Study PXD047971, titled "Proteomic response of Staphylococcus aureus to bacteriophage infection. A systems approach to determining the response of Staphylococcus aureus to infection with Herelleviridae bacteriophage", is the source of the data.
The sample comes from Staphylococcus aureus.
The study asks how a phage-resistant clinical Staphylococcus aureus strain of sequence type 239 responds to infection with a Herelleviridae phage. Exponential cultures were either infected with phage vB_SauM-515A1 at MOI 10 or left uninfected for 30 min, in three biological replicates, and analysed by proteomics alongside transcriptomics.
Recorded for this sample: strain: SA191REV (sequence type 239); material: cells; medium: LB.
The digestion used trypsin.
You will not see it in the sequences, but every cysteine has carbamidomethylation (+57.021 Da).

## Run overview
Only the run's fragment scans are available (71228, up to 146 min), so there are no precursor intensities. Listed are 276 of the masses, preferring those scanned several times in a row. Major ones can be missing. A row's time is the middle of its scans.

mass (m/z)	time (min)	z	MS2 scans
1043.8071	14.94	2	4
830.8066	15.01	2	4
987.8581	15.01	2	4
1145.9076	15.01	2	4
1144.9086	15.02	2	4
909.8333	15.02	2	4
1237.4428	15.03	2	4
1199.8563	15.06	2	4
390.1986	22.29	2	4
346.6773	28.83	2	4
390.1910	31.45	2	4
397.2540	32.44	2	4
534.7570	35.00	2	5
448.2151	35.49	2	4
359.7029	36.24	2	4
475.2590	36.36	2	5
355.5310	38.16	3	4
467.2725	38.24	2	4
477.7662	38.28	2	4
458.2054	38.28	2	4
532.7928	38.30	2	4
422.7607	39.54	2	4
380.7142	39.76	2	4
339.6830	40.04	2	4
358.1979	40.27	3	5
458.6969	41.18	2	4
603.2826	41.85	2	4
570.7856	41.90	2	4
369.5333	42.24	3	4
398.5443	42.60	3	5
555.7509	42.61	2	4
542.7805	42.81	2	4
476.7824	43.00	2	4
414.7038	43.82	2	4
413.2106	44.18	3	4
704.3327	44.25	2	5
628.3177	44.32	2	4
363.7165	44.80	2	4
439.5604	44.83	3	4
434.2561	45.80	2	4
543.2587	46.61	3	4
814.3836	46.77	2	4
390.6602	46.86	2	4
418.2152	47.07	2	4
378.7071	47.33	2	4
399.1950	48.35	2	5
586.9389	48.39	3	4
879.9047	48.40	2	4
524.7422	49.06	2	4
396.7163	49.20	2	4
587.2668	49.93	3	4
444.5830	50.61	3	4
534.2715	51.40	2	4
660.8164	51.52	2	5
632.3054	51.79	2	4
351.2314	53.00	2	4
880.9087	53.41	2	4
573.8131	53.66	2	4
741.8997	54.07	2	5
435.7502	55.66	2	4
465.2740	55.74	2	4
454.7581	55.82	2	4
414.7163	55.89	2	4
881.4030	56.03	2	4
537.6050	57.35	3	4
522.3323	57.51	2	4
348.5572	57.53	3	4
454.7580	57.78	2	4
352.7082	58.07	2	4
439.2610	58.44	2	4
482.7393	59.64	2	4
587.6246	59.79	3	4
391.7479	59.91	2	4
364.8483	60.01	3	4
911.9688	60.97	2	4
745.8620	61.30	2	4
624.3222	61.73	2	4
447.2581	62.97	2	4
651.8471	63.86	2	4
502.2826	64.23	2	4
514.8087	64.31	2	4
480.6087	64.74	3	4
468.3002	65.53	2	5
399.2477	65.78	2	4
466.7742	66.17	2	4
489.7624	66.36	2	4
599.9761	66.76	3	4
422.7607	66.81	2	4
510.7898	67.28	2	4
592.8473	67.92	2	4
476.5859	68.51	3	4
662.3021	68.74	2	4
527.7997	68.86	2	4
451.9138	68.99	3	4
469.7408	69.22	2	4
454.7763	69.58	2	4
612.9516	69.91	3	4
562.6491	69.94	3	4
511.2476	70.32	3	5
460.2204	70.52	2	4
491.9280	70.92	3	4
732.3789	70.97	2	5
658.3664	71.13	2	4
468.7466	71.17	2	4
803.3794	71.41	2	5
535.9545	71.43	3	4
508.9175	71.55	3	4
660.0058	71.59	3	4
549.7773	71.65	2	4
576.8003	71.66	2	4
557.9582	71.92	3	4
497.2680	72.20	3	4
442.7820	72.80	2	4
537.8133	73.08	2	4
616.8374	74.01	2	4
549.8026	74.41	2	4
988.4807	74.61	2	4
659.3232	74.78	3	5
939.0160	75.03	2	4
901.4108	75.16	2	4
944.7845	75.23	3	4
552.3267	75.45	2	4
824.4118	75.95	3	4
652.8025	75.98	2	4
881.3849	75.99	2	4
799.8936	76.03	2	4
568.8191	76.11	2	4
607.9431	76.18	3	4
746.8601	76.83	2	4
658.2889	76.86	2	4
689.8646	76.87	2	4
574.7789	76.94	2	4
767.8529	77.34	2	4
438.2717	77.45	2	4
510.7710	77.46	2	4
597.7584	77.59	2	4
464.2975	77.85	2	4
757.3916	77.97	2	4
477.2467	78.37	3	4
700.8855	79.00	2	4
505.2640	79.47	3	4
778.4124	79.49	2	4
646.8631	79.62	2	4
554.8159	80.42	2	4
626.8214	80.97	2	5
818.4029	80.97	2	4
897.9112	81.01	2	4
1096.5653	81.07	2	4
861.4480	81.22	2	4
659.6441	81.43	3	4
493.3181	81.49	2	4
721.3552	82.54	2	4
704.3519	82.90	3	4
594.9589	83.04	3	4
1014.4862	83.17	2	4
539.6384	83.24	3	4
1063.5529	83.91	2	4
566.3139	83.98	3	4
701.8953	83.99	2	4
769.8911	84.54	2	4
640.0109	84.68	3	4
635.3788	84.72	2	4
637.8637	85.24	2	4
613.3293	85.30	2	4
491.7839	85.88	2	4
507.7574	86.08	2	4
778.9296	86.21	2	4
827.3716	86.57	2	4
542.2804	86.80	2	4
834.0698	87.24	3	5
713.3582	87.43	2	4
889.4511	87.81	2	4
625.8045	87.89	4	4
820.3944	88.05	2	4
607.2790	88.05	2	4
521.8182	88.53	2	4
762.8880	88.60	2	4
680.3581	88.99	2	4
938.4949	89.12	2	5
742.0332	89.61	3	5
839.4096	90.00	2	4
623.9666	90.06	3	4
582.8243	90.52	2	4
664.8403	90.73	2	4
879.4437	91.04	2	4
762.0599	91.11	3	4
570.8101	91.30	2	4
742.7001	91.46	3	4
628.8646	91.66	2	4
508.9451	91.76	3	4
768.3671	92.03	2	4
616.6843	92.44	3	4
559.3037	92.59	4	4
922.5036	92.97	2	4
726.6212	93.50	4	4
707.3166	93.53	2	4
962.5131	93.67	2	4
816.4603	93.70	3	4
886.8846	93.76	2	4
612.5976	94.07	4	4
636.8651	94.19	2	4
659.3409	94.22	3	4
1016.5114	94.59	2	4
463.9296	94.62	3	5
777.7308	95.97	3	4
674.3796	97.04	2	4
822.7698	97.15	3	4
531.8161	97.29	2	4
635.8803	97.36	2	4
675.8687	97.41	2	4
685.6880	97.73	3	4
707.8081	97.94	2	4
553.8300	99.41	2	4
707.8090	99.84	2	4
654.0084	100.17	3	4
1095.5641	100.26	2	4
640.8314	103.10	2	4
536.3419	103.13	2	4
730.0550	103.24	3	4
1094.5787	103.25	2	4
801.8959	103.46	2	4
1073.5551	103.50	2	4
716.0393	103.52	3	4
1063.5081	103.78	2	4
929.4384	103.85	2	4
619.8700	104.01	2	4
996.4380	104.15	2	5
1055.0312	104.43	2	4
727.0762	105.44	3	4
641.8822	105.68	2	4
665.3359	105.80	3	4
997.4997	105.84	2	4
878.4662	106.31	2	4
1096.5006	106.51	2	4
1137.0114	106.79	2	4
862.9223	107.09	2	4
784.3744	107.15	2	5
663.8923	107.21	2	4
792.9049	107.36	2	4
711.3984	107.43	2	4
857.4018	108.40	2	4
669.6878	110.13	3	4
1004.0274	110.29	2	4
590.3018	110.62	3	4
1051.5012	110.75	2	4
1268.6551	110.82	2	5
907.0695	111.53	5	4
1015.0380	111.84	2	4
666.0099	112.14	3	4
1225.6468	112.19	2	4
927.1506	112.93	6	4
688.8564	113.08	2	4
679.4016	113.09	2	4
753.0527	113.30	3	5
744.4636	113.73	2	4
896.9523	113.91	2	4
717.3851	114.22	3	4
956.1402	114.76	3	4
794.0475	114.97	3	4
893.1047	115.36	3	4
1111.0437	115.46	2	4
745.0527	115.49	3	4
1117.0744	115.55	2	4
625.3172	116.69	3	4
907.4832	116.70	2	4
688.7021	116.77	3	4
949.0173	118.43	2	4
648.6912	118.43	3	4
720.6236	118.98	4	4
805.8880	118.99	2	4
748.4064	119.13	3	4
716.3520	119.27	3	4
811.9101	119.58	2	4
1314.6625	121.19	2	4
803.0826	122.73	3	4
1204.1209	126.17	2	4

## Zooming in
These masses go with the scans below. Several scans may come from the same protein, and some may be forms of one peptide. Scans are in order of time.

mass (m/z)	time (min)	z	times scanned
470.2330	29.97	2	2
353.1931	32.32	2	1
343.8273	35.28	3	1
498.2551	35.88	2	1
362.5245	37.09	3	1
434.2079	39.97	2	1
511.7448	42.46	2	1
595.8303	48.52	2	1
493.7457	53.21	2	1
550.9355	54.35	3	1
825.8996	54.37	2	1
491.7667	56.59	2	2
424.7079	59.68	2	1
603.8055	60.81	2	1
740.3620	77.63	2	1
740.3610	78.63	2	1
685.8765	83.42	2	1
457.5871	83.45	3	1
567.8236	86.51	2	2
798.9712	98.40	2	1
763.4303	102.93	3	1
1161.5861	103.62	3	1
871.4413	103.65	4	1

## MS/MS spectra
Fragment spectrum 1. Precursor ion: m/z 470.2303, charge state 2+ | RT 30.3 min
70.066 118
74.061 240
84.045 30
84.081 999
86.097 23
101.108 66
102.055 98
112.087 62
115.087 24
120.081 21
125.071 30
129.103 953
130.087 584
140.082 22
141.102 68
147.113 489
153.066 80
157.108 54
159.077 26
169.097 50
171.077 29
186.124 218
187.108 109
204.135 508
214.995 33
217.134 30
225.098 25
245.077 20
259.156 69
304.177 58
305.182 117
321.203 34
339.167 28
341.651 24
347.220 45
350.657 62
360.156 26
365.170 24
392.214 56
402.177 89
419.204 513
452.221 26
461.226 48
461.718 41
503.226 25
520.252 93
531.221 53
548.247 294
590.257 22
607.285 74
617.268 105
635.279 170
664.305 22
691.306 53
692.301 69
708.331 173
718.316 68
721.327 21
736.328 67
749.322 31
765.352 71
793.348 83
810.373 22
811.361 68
Candidates, best first:
1. RFDESTGK (prob. 99%)
Ions assigned: y1 = 147.113; y2 = 204.135; y3 = 305.182; y4 = 392.214; b2 = 304.177; b3 = 419.204; b4 = 548.247; b5 = 635.279; b6 = 736.328; b7 = 793.348; y1-18 = 129.103; y1-17 = 130.087; y2-18 = 186.124; y2-17 = 187.108; b3-17 = 402.177; b4-17 = 531.221; b5-18 = 617.268; b6-18 = 718.316; b6-17^2 = 360.156; a4 = 520.252; a5 = 607.285; a6 = 708.331; a7 = 765.352; precursor-18^2 = 461.226; precursor-17^2 = 461.718; int. TG = 159.077; int. DE = 245.077; immonium T = 74.061; immonium E-18 = 84.045; immonium K-17 = 84.081; immonium K = 101.108; immonium E = 102.055; immonium R-17 = 112.087; immonium F = 120.081

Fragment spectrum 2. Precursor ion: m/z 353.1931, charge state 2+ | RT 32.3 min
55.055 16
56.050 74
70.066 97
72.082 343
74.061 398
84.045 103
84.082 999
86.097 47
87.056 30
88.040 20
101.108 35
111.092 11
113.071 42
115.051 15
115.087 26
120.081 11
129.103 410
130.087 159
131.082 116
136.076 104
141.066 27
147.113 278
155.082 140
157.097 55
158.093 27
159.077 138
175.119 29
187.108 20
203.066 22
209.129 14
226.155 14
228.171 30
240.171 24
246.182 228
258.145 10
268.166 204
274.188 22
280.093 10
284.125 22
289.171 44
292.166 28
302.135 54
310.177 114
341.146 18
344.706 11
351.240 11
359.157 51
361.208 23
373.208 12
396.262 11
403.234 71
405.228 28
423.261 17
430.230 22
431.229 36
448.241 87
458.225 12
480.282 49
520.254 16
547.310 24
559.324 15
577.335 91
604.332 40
Candidates, best first:
1. TGVSDVK (prob. 99%)
Ions assigned: y1 = 147.113; y2 = 246.182; y3 = 361.208; y4 = 448.241; y5 = 547.310; y6 = 604.332; b2 = 159.077; b3 = 258.145; y1-18 = 129.103; y1-17 = 130.087; y2-18 = 228.171; y4-18 = 430.230; b2-18 = 141.066; a1 = 74.061; a2 = 131.082; int. VSD-18 = 284.125; int. VSD = 302.135; int. GVSD = 359.157; immonium V = 72.082; immonium K-17 = 84.082; immonium D = 88.040; immonium K = 101.108

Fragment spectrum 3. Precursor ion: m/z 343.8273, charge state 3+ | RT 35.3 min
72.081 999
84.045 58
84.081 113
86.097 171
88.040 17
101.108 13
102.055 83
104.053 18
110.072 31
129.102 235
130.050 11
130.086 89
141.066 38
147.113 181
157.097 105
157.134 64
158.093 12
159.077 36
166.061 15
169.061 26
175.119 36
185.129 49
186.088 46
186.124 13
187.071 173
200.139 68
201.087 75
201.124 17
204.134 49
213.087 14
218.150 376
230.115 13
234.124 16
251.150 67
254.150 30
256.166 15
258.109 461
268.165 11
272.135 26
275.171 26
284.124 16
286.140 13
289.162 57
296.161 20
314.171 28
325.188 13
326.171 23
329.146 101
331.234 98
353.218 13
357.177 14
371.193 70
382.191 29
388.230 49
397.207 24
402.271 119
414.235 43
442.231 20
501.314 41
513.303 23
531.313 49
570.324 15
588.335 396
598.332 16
Candidates, best first:
1. LHMEEDAGK (prob. 90%)
Ions assigned: y1 = 147.113; y2 = 204.134; y3 = 275.171; b2 = 251.150; b3 = 382.191; y1-18 = 129.102; y1-17 = 130.086; y2-18 = 186.124; immonium E-18 = 84.045; immonium K-17 = 84.081; immonium L/I = 86.097; immonium D = 88.040; immonium K = 101.108; immonium E = 102.055; immonium M = 104.053; immonium H = 110.072
Probable second peptide in the scan: VGEAIAK, charge 2, m/z 344.21; its peaks: b2 = 157.097; y2 = 218.150; b3 = 286.140; y3 = 331.234; b4 = 357.177; y4 = 402.271; y5 = 531.313; y6 = 588.335

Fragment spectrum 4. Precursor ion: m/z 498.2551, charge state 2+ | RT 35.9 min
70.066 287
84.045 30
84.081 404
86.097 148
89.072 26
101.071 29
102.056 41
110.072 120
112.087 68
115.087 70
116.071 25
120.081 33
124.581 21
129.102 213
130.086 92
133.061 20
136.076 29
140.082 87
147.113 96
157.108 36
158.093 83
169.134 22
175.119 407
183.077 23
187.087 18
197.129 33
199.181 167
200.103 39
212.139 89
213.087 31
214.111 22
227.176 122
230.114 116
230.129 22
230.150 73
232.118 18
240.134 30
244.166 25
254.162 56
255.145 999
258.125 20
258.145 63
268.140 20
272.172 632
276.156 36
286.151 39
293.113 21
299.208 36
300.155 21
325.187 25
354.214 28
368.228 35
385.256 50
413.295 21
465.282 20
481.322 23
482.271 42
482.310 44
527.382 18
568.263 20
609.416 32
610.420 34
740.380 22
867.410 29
Candidates, best first:
1. KGLEYEEK (prob. 90%)
Ions assigned: y1 = 147.113; y2 = 276.156; y4 = 568.263; y7 = 867.410; b3 = 299.208; y1-18 = 129.102; y1-17 = 130.086; y2-18 = 258.145; immonium E-18 = 84.045; immonium K-17 = 84.081; immonium L/I = 86.097; immonium E = 102.056; immonium Y = 136.076

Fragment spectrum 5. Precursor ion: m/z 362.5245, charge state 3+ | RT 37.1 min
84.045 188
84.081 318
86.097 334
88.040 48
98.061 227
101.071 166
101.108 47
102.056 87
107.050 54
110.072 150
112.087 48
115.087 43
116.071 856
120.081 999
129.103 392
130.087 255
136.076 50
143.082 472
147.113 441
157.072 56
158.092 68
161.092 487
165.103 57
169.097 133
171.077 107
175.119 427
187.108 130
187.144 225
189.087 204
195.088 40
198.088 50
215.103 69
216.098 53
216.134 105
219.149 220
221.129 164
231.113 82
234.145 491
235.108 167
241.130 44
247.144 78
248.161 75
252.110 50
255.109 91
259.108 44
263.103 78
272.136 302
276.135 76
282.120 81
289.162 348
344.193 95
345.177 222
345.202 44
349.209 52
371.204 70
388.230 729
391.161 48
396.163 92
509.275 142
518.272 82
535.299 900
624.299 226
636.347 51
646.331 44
Candidates, best first:
1. SGHNLETISK (prob. 99%)
Ions assigned: y1 = 147.113; y2 = 234.145; y5^2 = 289.162; b3 = 282.120; b4 = 396.163; y1-18 = 129.103; y1-17 = 130.087; y2-18 = 216.134; immonium E-18 = 84.045; immonium K-17 = 84.081; immonium L/I = 86.097; immonium K = 101.108; immonium E = 102.056; immonium H = 110.072

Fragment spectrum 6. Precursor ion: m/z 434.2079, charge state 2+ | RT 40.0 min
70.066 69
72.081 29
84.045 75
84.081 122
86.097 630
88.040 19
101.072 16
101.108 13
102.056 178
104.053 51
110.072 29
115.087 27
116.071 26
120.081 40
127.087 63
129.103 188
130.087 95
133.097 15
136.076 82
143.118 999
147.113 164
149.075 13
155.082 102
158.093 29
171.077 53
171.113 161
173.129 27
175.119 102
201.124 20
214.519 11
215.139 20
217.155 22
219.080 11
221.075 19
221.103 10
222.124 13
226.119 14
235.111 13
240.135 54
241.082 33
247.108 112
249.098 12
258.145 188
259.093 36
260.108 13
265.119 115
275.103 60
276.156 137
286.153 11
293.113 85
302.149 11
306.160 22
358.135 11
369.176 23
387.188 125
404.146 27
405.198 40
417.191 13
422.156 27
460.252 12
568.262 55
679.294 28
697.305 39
Relative to scan 4, this peptide measures about 128.09 Da lighter. Recurring here: scan 4's y1, y2 and y4. Moved by the same mass: that scan's b3 to 171.113 (b2 here).
Candidates, best first:
1. GLEYEEK (prob. 99%)
Ions assigned: y1 = 147.113; y2 = 276.156; y3 = 405.198; y4 = 568.262; y5 = 697.305; b2 = 171.113; y1-18 = 129.103; y1-17 = 130.087; y2-18 = 258.145; y3-18 = 387.188; y5-18 = 679.294; a2 = 143.118; int. EE-18 = 241.082; int. EE = 259.093; int. EY-28 = 265.119; int. EY-18 = 275.103; int. EY = 293.113; int. EYE-18 = 404.146; int. EYE = 422.156; immonium E-18 = 84.045; immonium K-17 = 84.081; immonium L/I = 86.097; immonium K = 101.108; immonium E = 102.056; immonium Y = 136.076

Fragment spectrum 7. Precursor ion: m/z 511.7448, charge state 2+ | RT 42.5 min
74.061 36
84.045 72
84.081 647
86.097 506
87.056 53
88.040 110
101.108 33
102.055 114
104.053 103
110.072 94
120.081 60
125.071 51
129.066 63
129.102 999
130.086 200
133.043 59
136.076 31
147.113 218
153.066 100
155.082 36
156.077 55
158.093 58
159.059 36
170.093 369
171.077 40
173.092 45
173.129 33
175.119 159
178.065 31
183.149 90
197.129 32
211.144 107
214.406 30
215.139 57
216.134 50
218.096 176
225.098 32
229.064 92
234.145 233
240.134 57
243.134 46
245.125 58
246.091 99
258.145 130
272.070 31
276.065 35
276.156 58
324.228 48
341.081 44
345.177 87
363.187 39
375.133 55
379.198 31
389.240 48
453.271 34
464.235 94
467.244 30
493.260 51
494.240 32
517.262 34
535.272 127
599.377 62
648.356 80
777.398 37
Candidates, best first:
1. NMEIATESK (prob. 99%)
Ions assigned: y1 = 147.113; y2 = 234.145; y3 = 363.187; y4 = 464.235; y5 = 535.272; y6 = 648.356; y7 = 777.398; b2 = 246.091; b3 = 375.133; y1-18 = 129.102; y1-17 = 130.086; y2-18 = 216.134; y3-18 = 345.177; y5-18 = 517.262; b2-17 = 229.064; a1 = 87.056; a2 = 218.096; immonium T = 74.061; immonium E-18 = 84.045; immonium K-17 = 84.081; immonium L/I = 86.097; immonium K = 101.108; immonium E = 102.055; immonium M = 104.053

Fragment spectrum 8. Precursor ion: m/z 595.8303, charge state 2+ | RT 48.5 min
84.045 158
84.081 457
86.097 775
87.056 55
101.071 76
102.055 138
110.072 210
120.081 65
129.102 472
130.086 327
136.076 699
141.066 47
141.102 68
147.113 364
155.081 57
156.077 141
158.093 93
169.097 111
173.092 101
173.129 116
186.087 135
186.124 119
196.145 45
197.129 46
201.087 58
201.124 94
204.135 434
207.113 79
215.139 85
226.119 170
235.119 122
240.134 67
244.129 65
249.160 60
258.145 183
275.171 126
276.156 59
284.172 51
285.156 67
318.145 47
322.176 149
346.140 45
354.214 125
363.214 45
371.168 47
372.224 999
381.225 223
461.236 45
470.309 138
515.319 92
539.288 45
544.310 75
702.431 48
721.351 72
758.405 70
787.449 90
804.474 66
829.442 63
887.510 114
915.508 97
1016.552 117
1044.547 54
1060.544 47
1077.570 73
Candidates, best first:
1. ISLRPYGQEK (prob. 99%)
Ions assigned: y1 = 147.113; y2 = 276.156; y4 = 461.236; y6 = 721.351; y9 = 1077.570; y9^2 = 539.288; b2 = 201.124; b4 = 470.309; b7 = 787.449; b8 = 915.508; b9 = 1044.547; y1-18 = 129.102; y1-17 = 130.086; y2-18 = 258.145; y9-17 = 1060.544; a2 = 173.129; a8 = 887.510; a9 = 1016.552; int. PYG = 318.145; immonium E-18 = 84.045; immonium K-17 = 84.081; immonium L/I = 86.097; immonium Q = 101.071; immonium E = 102.055; immonium Y = 136.076

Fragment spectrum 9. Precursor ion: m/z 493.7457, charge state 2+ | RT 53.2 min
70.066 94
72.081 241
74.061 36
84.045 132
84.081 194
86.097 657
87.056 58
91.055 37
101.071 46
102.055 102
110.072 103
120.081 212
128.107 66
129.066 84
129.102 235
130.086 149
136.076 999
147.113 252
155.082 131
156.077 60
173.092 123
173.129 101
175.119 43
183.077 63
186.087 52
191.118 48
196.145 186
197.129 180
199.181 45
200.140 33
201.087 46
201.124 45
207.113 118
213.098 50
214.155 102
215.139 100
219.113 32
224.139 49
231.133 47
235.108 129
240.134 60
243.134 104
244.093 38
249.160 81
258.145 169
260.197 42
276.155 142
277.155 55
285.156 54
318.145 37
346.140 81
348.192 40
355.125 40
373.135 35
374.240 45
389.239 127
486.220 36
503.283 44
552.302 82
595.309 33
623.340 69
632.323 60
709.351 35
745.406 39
Candidates, best first:
1. EAYAYLEK (prob. 99%)
Ions assigned: y1 = 147.113; y2 = 276.155; y3 = 389.239; y4 = 552.302; y5 = 623.340; b2 = 201.087; y1-18 = 129.102; y1-17 = 130.086; y2-18 = 258.145; b2-18 = 183.077; b3-18 = 346.140; a1 = 102.055; a2 = 173.092; int. AY-28 = 207.113; int. LE-28 = 215.139; int. AY = 235.108; int. LE = 243.134; int. YL-28 = 249.160; int. YL = 277.155; int. AYL = 348.192; immonium E-18 = 84.045; immonium K-17 = 84.081; immonium L/I = 86.097; immonium Y = 136.076

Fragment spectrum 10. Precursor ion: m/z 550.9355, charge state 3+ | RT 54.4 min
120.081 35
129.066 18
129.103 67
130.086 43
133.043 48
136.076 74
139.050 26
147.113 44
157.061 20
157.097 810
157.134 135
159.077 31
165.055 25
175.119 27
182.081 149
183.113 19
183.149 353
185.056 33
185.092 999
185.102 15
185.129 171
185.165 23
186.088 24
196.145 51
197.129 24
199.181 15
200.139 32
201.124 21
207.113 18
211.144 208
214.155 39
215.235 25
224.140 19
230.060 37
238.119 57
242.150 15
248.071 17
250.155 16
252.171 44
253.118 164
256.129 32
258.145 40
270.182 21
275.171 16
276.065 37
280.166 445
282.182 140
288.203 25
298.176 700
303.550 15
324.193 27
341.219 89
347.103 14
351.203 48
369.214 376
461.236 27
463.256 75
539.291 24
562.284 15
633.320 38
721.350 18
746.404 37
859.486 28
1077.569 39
Compared with scan 8, the neutral mass is about 460.14 Da heavier. The peaks in common include that scan's y1, y4, y6, y9 and y9^2.
Candidates, best first:
1. CDANISLRPYGQEK (prob. 90%)
Ions assigned: y1 = 147.113; y4 = 461.236; y6 = 721.350; y9 = 1077.569; y9^2 = 539.291; b2 = 276.065; b3 = 347.103; y1-18 = 129.103; y1-17 = 130.086; y2-18 = 258.145; a1 = 133.043; a2 = 248.071; immonium Y = 136.076

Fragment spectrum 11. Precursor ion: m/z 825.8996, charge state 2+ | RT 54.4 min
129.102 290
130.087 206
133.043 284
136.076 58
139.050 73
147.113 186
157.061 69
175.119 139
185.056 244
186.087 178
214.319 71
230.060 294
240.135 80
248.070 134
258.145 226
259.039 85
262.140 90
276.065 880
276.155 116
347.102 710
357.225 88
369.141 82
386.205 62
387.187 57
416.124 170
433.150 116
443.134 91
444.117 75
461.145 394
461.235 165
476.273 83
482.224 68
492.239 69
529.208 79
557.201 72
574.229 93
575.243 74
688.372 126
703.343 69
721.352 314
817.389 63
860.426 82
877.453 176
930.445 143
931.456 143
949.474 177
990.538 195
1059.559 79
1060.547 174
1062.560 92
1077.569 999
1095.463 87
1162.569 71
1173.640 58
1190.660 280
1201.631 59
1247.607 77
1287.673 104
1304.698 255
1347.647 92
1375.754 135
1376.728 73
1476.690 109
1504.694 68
Same neutral mass as scan 10, in a different charge state and at about the same time. Shared peaks include that scan's b2, b3, y1, y4, y6 and y9.
Candidates, best first:
1. CDANISLRPYGQEK (prob. 99%)
Ions assigned: y1 = 147.113; y2 = 276.155; y4 = 461.235; y6 = 721.352; y7 = 877.453; y8 = 990.538; y9 = 1077.569; y10 = 1190.660; y11 = 1304.698; y12^2 = 688.372; b2 = 276.065; b3 = 347.102; b4 = 461.145; b5 = 574.229; b8 = 930.445; b13 = 1504.694; y1-18 = 129.102; y1-17 = 130.087; y2-18 = 258.145; y3-18 = 386.205; y3-17 = 387.187; y6-18 = 703.343; y7-17 = 860.426; y9-18 = 1059.559; y9-17 = 1060.547; y11-17 = 1287.673; b4-18 = 443.134; b4-17 = 444.117; b5-17 = 557.201; a1 = 133.043; a2 = 248.070; a4 = 433.150; a13 = 1476.690; precursor-17^2 = 817.389; int. AN = 186.087; int. SLR = 357.225; int. PYGQE = 575.243; immonium Y = 136.076; b8 M+1 = 931.456

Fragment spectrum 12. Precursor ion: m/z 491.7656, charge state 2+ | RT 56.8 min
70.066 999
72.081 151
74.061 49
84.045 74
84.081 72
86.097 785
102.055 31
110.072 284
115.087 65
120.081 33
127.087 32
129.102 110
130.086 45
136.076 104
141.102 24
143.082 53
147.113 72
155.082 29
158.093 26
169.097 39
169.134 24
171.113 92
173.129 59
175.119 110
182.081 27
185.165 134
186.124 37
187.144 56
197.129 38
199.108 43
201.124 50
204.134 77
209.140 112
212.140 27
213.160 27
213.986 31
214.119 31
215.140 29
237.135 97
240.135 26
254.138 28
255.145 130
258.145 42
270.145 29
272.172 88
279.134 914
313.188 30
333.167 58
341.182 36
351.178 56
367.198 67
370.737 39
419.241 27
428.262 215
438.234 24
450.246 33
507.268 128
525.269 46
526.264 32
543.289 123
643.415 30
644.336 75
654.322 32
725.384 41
Candidates, best first:
1. GSISLSAYGK (prob. 99%)
Ions assigned: y1 = 147.113; y2 = 204.134; y3 = 367.198; y4 = 438.234; y5 = 525.269; y7 = 725.384; b3 = 258.145; y1-18 = 129.102; y1-17 = 130.086; y2-18 = 186.124; b3-18 = 240.135; immonium K-17 = 84.081; immonium L/I = 86.097; immonium Y = 136.076

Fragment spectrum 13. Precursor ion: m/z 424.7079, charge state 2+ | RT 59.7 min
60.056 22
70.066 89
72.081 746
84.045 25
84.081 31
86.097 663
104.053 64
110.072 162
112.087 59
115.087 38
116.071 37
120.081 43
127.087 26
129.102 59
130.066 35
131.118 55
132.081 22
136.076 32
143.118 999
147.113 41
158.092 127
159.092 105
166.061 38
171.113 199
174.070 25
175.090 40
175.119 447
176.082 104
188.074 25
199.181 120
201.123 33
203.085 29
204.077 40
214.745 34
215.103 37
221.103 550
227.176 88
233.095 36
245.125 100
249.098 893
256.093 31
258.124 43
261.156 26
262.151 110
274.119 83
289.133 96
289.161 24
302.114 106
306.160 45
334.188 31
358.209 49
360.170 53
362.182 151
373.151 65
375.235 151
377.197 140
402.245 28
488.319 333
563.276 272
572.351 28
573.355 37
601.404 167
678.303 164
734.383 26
Candidates, best first:
1. AVDWAMR (prob. 99%)
Ions assigned: y1 = 175.119; y2 = 306.160; y3 = 377.197; y4 = 563.276; y5 = 678.303; b2 = 171.113; y1-17 = 158.092; y2-17 = 289.133; y3-17 = 360.170; a2 = 143.118; int. AM-28 = 175.090; int. AM = 203.085; int. VD = 215.103; int. WA = 258.124; int. DW-28 = 274.119; int. DW = 302.114; int. DWA = 373.151; immonium V = 72.081; immonium M = 104.053; immonium R-17 = 112.087; immonium W = 159.092

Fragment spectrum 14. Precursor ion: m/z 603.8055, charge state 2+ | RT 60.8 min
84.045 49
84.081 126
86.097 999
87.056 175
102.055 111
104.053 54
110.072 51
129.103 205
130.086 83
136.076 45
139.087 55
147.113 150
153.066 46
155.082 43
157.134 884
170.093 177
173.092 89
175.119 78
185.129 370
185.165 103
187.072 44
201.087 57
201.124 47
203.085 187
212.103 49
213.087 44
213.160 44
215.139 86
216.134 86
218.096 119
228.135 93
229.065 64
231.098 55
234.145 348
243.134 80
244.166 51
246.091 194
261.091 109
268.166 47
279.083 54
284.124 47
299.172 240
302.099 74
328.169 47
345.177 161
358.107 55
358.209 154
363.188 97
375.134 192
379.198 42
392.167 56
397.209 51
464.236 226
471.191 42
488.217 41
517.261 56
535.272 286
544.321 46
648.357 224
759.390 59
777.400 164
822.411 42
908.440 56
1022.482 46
Against scan 7, the neutral mass is about 184.12 Da heavier. The peaks in common include that scan's y1, y2, y3, y4, y5, y6 and y7.
Candidates, best first:
1. ALNMEIATESK (prob. 99%)
Ions assigned: y1 = 147.113; y2 = 234.145; y3 = 363.188; y4 = 464.236; y5 = 535.272; y6 = 648.357; y7 = 777.400; y8 = 908.440; y9 = 1022.482; b2 = 185.129; b3 = 299.172; y1-18 = 129.103; y1-17 = 130.086; y2-18 = 216.134; y3-18 = 345.177; y5-18 = 517.261; y7-18 = 759.390; a2 = 157.134; int. AT-18 = 155.082; int. AT = 173.092; int. TE-18 = 213.087; int. EI-28 = 215.139; int. NM-28 = 218.096; int. LN = 228.135; int. TE = 231.098; int. EI = 243.134; int. NM = 246.091; int. ME = 261.091; int. NME = 375.134; int. LNME = 488.217; immonium E-18 = 84.045; immonium K-17 = 84.081; immonium L/I = 86.097; immonium N = 87.056; immonium E = 102.055; immonium M = 104.053

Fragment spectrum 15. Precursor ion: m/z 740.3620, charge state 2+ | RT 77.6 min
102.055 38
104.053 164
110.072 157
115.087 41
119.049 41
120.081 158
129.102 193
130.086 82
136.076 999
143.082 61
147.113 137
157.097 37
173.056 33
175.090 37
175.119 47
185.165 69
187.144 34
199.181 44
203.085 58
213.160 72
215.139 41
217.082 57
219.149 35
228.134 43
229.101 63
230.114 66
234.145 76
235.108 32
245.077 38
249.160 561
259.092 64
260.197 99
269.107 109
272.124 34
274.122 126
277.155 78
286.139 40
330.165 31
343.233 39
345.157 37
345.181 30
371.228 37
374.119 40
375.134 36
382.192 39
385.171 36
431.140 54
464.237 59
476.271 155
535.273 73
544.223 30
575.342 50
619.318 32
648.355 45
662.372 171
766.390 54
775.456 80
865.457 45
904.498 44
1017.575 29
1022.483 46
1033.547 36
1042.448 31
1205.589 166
Compared with scan 14, the neutral mass is about 273.11 Da heavier. The peaks in common include that scan's y1, y2, y4, y5, y6 and y9.
Candidates, best first:
1. AAMALNMEIATESK (prob. 99%)
Ions assigned: y1 = 147.113; y2 = 234.145; y4 = 464.237; y5 = 535.273; y6 = 648.355; y9 = 1022.483; b2 = 143.082; b3 = 274.122; b4 = 345.157; y1-18 = 129.102; y1-17 = 130.086; y3-18 = 345.181; a2 = 115.087; immonium E = 102.055; immonium M = 104.053

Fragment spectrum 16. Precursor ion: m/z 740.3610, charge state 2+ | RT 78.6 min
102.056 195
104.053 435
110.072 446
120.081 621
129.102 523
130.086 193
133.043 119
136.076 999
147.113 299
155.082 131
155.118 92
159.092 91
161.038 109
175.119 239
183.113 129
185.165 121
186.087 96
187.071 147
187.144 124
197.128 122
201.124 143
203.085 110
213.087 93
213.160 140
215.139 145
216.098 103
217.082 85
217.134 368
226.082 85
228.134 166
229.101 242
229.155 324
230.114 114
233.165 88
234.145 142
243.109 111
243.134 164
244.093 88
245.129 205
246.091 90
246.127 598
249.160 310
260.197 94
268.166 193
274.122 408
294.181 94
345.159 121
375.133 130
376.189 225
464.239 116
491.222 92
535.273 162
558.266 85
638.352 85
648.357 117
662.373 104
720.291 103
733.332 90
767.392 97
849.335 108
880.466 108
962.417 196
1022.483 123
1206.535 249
The same precursor as scan 15. Shared peaks include that scan's b3, b4, y1, y2, y4, y5, y6 and y9.
Candidates, best first:
1. AAMALNMEIATESK (prob. 99%)
Ions assigned: y1 = 147.113; y2 = 234.145; y4 = 464.239; y5 = 535.273; y6 = 648.357; y9 = 1022.483; b3 = 274.122; b4 = 345.159; y1-18 = 129.102; y1-17 = 130.086; a3 = 246.127; int. NME = 375.133; immonium E = 102.056; immonium M = 104.053

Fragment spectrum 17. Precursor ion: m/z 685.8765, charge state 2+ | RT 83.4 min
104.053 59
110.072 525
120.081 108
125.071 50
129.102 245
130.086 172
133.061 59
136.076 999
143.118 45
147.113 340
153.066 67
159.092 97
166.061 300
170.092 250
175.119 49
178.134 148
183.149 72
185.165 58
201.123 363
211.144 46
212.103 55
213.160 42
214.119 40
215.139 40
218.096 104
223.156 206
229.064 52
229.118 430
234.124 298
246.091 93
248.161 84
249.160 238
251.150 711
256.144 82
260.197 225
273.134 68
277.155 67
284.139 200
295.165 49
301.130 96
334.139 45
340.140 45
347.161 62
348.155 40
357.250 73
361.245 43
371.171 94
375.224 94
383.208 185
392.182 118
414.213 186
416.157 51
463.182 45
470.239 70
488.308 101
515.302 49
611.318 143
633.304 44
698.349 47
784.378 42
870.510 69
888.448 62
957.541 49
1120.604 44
Candidates, best first:
1. LHYSPWVIDIK (prob. 99%)
Ions assigned: y1 = 147.113; y2 = 260.197; y3 = 375.224; y4 = 488.308; y7 = 870.510; y8 = 957.541; y9 = 1120.604; b2 = 251.150; b3 = 414.213; b6 = 784.378; y1-18 = 129.102; y1-17 = 130.086; a2 = 223.156; int. VI-28 = 185.165; int. ID-28 = 201.123; int. VI = 213.160; int. ID = 229.118; int. PW-28 = 256.144; int. HY-28 = 273.134; int. PW = 284.139; int. HY = 301.130; int. YSP = 348.155; int. SPW = 371.171; int. PWV = 383.208; int. SPWV = 470.239; int. PWVID = 611.318; immonium H = 110.072; immonium Y = 136.076; immonium W = 159.092

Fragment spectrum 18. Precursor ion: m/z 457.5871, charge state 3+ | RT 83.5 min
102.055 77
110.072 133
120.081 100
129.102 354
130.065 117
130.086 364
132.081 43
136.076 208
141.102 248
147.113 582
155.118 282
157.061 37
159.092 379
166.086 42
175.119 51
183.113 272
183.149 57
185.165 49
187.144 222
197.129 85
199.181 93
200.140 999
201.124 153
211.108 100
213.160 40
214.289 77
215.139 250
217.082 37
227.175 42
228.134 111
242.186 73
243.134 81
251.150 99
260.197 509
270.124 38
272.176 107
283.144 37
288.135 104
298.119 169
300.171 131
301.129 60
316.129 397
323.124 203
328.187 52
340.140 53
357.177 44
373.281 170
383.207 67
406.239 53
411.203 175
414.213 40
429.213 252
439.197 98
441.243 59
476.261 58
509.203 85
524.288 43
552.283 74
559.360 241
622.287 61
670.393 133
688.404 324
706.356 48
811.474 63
Same neutral mass as scan 17, at another charge and at about the same time. Shared peaks include scan 17's b2, b3, y1 and y2.
Candidates, best first:
1. LHYSPWVIDIK (prob. 90%)
Ions assigned: y1 = 147.113; y2 = 260.197; b2 = 251.150; b3 = 414.213; y1-18 = 129.102; y1-17 = 130.086; y2-18 = 242.186; y9-17^2 = 552.283; int. VID = 328.187; int. PWV = 383.207; immonium H = 110.072; immonium Y = 136.076; immonium W = 159.092

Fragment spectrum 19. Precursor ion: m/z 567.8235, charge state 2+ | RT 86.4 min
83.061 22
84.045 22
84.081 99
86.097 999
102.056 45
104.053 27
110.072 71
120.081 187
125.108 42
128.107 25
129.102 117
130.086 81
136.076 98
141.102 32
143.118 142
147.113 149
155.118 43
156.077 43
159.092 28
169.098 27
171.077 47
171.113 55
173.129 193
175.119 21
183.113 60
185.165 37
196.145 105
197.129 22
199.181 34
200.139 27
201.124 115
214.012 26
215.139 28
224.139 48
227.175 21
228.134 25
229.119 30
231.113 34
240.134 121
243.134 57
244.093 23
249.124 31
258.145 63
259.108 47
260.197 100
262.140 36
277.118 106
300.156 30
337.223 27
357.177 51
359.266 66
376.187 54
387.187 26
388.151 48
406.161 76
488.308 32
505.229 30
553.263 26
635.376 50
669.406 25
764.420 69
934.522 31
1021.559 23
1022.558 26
Candidates, best first:
1. LSGIEFEVLK (prob. 99%)
Ions assigned: y1 = 147.113; y2 = 260.197; y3 = 359.266; y4 = 488.308; y5 = 635.376; y6 = 764.420; y8 = 934.522; y9 = 1021.559; b2 = 201.124; b3 = 258.145; y1-18 = 129.102; y1-17 = 130.086; b2-18 = 183.113; b3-18 = 240.134; a2 = 173.129; int. GI-28 = 143.118; int. GI = 171.113; int. IE-28 = 215.139; int. EV = 229.119; int. IE = 243.134; int. EF-28 = 249.124; int. EF-18 = 259.108; int. EF = 277.118; int. GIE = 300.156; int. FEV = 376.187; int. SGIE = 387.187; int. EFE-18 = 388.151; int. EFE = 406.161; int. EFEV = 505.229; immonium E-18 = 84.045; immonium K-17 = 84.081; immonium L/I = 86.097; immonium E = 102.056; immonium F = 120.081; y9 M+1 = 1022.558

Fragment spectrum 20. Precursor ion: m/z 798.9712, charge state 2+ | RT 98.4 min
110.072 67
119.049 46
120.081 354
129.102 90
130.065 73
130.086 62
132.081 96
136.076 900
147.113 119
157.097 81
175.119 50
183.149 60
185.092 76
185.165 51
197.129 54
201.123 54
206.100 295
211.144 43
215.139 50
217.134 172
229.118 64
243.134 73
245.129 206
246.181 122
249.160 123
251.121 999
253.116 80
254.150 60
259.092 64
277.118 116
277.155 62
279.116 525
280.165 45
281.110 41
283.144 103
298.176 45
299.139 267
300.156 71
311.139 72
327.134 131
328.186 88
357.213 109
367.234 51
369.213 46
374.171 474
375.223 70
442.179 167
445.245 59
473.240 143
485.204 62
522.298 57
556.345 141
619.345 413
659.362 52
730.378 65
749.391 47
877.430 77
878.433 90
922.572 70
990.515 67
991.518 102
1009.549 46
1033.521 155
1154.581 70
Candidates, best first:
1. VIDLAYPGVLPVVNK (prob. 35%)
Ions assigned: y1 = 147.113; y5 = 556.345; y9 = 922.572; b3 = 328.186; y1-18 = 129.102; y1-17 = 130.086; a2 = 185.165; immonium Y = 136.076

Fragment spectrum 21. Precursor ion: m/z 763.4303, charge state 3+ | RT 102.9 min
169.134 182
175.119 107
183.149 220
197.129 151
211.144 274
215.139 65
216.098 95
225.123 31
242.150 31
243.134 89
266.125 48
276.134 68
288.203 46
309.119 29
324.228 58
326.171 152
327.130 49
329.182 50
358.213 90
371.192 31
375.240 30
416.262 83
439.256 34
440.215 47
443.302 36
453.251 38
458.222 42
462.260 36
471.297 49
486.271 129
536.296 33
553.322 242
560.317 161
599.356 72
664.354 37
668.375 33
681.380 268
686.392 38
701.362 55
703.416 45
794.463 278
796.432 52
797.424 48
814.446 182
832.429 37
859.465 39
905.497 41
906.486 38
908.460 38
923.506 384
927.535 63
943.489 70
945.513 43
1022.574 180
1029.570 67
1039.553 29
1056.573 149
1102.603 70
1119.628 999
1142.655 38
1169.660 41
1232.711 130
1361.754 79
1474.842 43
Candidates, best first:
1. LPLFQSQLELPVEIQHQIR (prob. 98%)
Ions assigned: y1 = 175.119; y2 = 288.203; y3 = 416.262; y4 = 553.322; y5 = 681.380; y6 = 794.463; y7 = 923.506; y7^2 = 462.260; y8 = 1022.574; y9 = 1119.628; y9^2 = 560.317; y10 = 1232.711; y11 = 1361.754; y12 = 1474.842; b2 = 211.144; b3 = 324.228; b4 = 471.297; b5 = 599.356; b6 = 686.392; b7 = 814.446; b8 = 927.535; b9 = 1056.573; b10 = 1169.660; y4-17 = 536.296; y5-17 = 664.354; y7-18 = 905.497; y7-17 = 906.486; y7-18^2 = 453.251; y9-17 = 1102.603; b6-18 = 668.375; b7-18 = 796.432; b7-17 = 797.424; a2 = 183.149; a4 = 443.302; int. PV-28 = 169.134; int. PV = 197.129; int. LE-28 = 215.139; int. QS = 216.098; int. LE-18 = 225.123; int. QL = 242.150; int. LE = 243.134; int. QH = 266.125; int. FQ = 276.134; int. PVE = 326.171; int. SQL = 329.182; int. PLF = 358.213; int. QLE = 371.192; int. ELPV = 439.256; int. SQLE = 458.222; int. PLFQ = 486.271; int. PLFQSQ = 701.362

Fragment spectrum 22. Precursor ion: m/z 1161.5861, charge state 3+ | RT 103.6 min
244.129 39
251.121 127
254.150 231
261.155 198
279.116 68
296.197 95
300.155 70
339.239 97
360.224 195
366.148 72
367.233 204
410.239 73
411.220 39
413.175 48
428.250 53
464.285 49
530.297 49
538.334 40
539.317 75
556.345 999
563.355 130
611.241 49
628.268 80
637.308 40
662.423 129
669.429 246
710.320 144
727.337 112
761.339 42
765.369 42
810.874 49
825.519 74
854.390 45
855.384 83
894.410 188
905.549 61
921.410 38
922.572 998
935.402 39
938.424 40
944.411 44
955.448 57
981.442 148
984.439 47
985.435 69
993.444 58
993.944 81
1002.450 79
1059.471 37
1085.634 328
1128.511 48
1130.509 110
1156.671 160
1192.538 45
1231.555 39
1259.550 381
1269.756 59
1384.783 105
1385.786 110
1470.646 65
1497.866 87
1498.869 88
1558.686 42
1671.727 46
Candidates, best first:
1. MFSPSPAHFGAEPNSNTNVIDLAYPGVLPVVNK (prob. 99%)
Ions assigned: y2 = 261.155; y3 = 360.224; y5 = 556.345; y6 = 669.429; y8 = 825.519; y9 = 922.572; y10 = 1085.634; y11 = 1156.671; y12 = 1269.756; y13 = 1384.783; y14 = 1497.866; b2 = 279.116; b3 = 366.148; b8 = 855.384; b9 = 1002.450; b10 = 1059.471; b11 = 1130.509; b12 = 1259.550; b14 = 1470.646; b16 = 1671.727; b19^2 = 993.444; y2-17 = 244.129; y5-17 = 539.317; y9-17 = 905.549; b9-18 = 984.439; b18-17^2 = 935.402; a2 = 251.121; a12 = 1231.555; int. PGV = 254.150; int. PVV = 296.197; int. DLA = 300.155; int. PGVL = 367.233; int. PVVN = 410.239; int. PNSN = 413.175; int. TNVI = 428.250; int. PGVLP = 464.285; int. PGVLPV = 563.355; int. PNSNTN = 628.268; int. PSPAHF = 637.308; b19^2 M+1 = 993.944; y13 M+1 = 1385.786; y14 M+1 = 1498.869

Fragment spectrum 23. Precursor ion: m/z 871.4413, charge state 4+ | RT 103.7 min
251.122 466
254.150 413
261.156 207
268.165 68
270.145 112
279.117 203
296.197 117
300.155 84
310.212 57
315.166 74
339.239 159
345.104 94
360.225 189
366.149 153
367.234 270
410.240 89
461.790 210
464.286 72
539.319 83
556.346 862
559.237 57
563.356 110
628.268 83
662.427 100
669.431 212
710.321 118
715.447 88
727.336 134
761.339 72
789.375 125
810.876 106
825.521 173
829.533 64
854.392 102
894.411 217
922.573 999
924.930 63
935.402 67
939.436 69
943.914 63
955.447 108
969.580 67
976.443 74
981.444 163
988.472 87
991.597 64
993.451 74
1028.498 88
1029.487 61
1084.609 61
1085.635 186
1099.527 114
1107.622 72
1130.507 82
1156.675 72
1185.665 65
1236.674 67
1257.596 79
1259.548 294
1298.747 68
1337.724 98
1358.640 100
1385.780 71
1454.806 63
The same neutral mass as scan 22, at another charge and at about the same time. The peaks in common include that scan's y2, y3, y5, y6, y8, y9, y10 and y11.
Candidates, best first:
1. MFSPSPAHFGAEPNSNTNVIDLAYPGVLPVVNK (prob. 90%)
Ions assigned: y2 = 261.156; y3 = 360.225; y5 = 556.346; y6 = 669.431; y8 = 825.521; y9 = 922.573; y9^2 = 461.790; y10 = 1085.635; y11 = 1156.675; b2 = 279.117; b3 = 366.149; b11 = 1130.507; b12 = 1259.548; b18^2 = 943.914; b19^2 = 993.451; y5-17 = 539.319; b18-17^2 = 935.402; a2 = 251.122; int. PGV = 254.150; int. PVV = 296.197; int. DLA = 300.155; int. VLP = 310.212; int. TNV = 315.166; int. PGVL = 367.234; int. PVVN = 410.240; int. PGVLP = 464.286; int. PGVLPV = 563.356; int. PNSNTN = 628.268

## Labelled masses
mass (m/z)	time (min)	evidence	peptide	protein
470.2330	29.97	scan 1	RFDESTGK	gatB
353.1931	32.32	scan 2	TGVSDVK	gatB
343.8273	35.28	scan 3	LHMEEDAGK	gatB
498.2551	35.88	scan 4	KGLEYEEK	gatB
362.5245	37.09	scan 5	SGHNLETISK	DUF4393 domain-containing protein (A0A0U1MZJ5)
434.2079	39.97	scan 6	GLEYEEK	gatB
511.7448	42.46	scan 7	NMEIATESK	gatB
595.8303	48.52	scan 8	ISLRPYGQEK	gatB
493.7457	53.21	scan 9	EAYAYLEK	gatB
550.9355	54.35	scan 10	CDANISLRPYGQEK	gatB
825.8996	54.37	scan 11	CDANISLRPYGQEK	gatB
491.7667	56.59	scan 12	GSISLSAYGK	DUF4393 domain-containing protein (A0A0U1MZJ5)
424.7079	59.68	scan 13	AVDWAMR	gatB
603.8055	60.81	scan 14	ALNMEIATESK	gatB
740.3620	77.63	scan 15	AAMALNMEIATESK	gatB
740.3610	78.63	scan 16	AAMALNMEIATESK	gatB
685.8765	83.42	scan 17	LHYSPWVIDIK	DUF4393 domain-containing protein (A0A0U1MZJ5)
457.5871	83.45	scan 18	LHYSPWVIDIK	DUF4393 domain-containing protein (A0A0U1MZJ5)
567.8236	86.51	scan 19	LSGIEFEVLK	DUF4393 domain-containing protein (A0A0U1MZJ5)
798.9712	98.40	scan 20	VIDLAYPGVLPVVNK (only a guess)	gatB, if the peptide is right
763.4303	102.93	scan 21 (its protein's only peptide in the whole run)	LPLFQSQLELPVEIQHQIR	Putative 2-succinyl-6-hydroxy-2,4-cyclohexadiene-1-carboxylate synthase (A0A380EH98) (rests on one peptide)
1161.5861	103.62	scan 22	MFSPSPAHFGAEPNSNTNVIDLAYPGVLPVVNK	gatB
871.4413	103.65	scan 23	MFSPSPAHFGAEPNSNTNVIDLAYPGVLPVVNK	gatB

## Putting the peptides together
- Scans 1, 2, 3, 4, 6, 7, 8, 9, 10, 11, 13, 14, 15, 16, 22 and 23: 13 peptides of Aspartyl/glutamyl-tRNA(Asn/Gln) amidotransferase subunit B (gatB, P64201). These scans cover residues 21-53, 55-75, 121-129, 162-169, 177-183, 191-204, 222-229 and 247-254 of its 475 residues. Scan 20 may belong here too.
- Scans 5, 12, 17, 18 and 19: 4 peptides of DUF4393 domain-containing protein (CNH36_01565, A0A0U1MZJ5). These scans cover residues 236-266 and 268-277 of its 285 residues.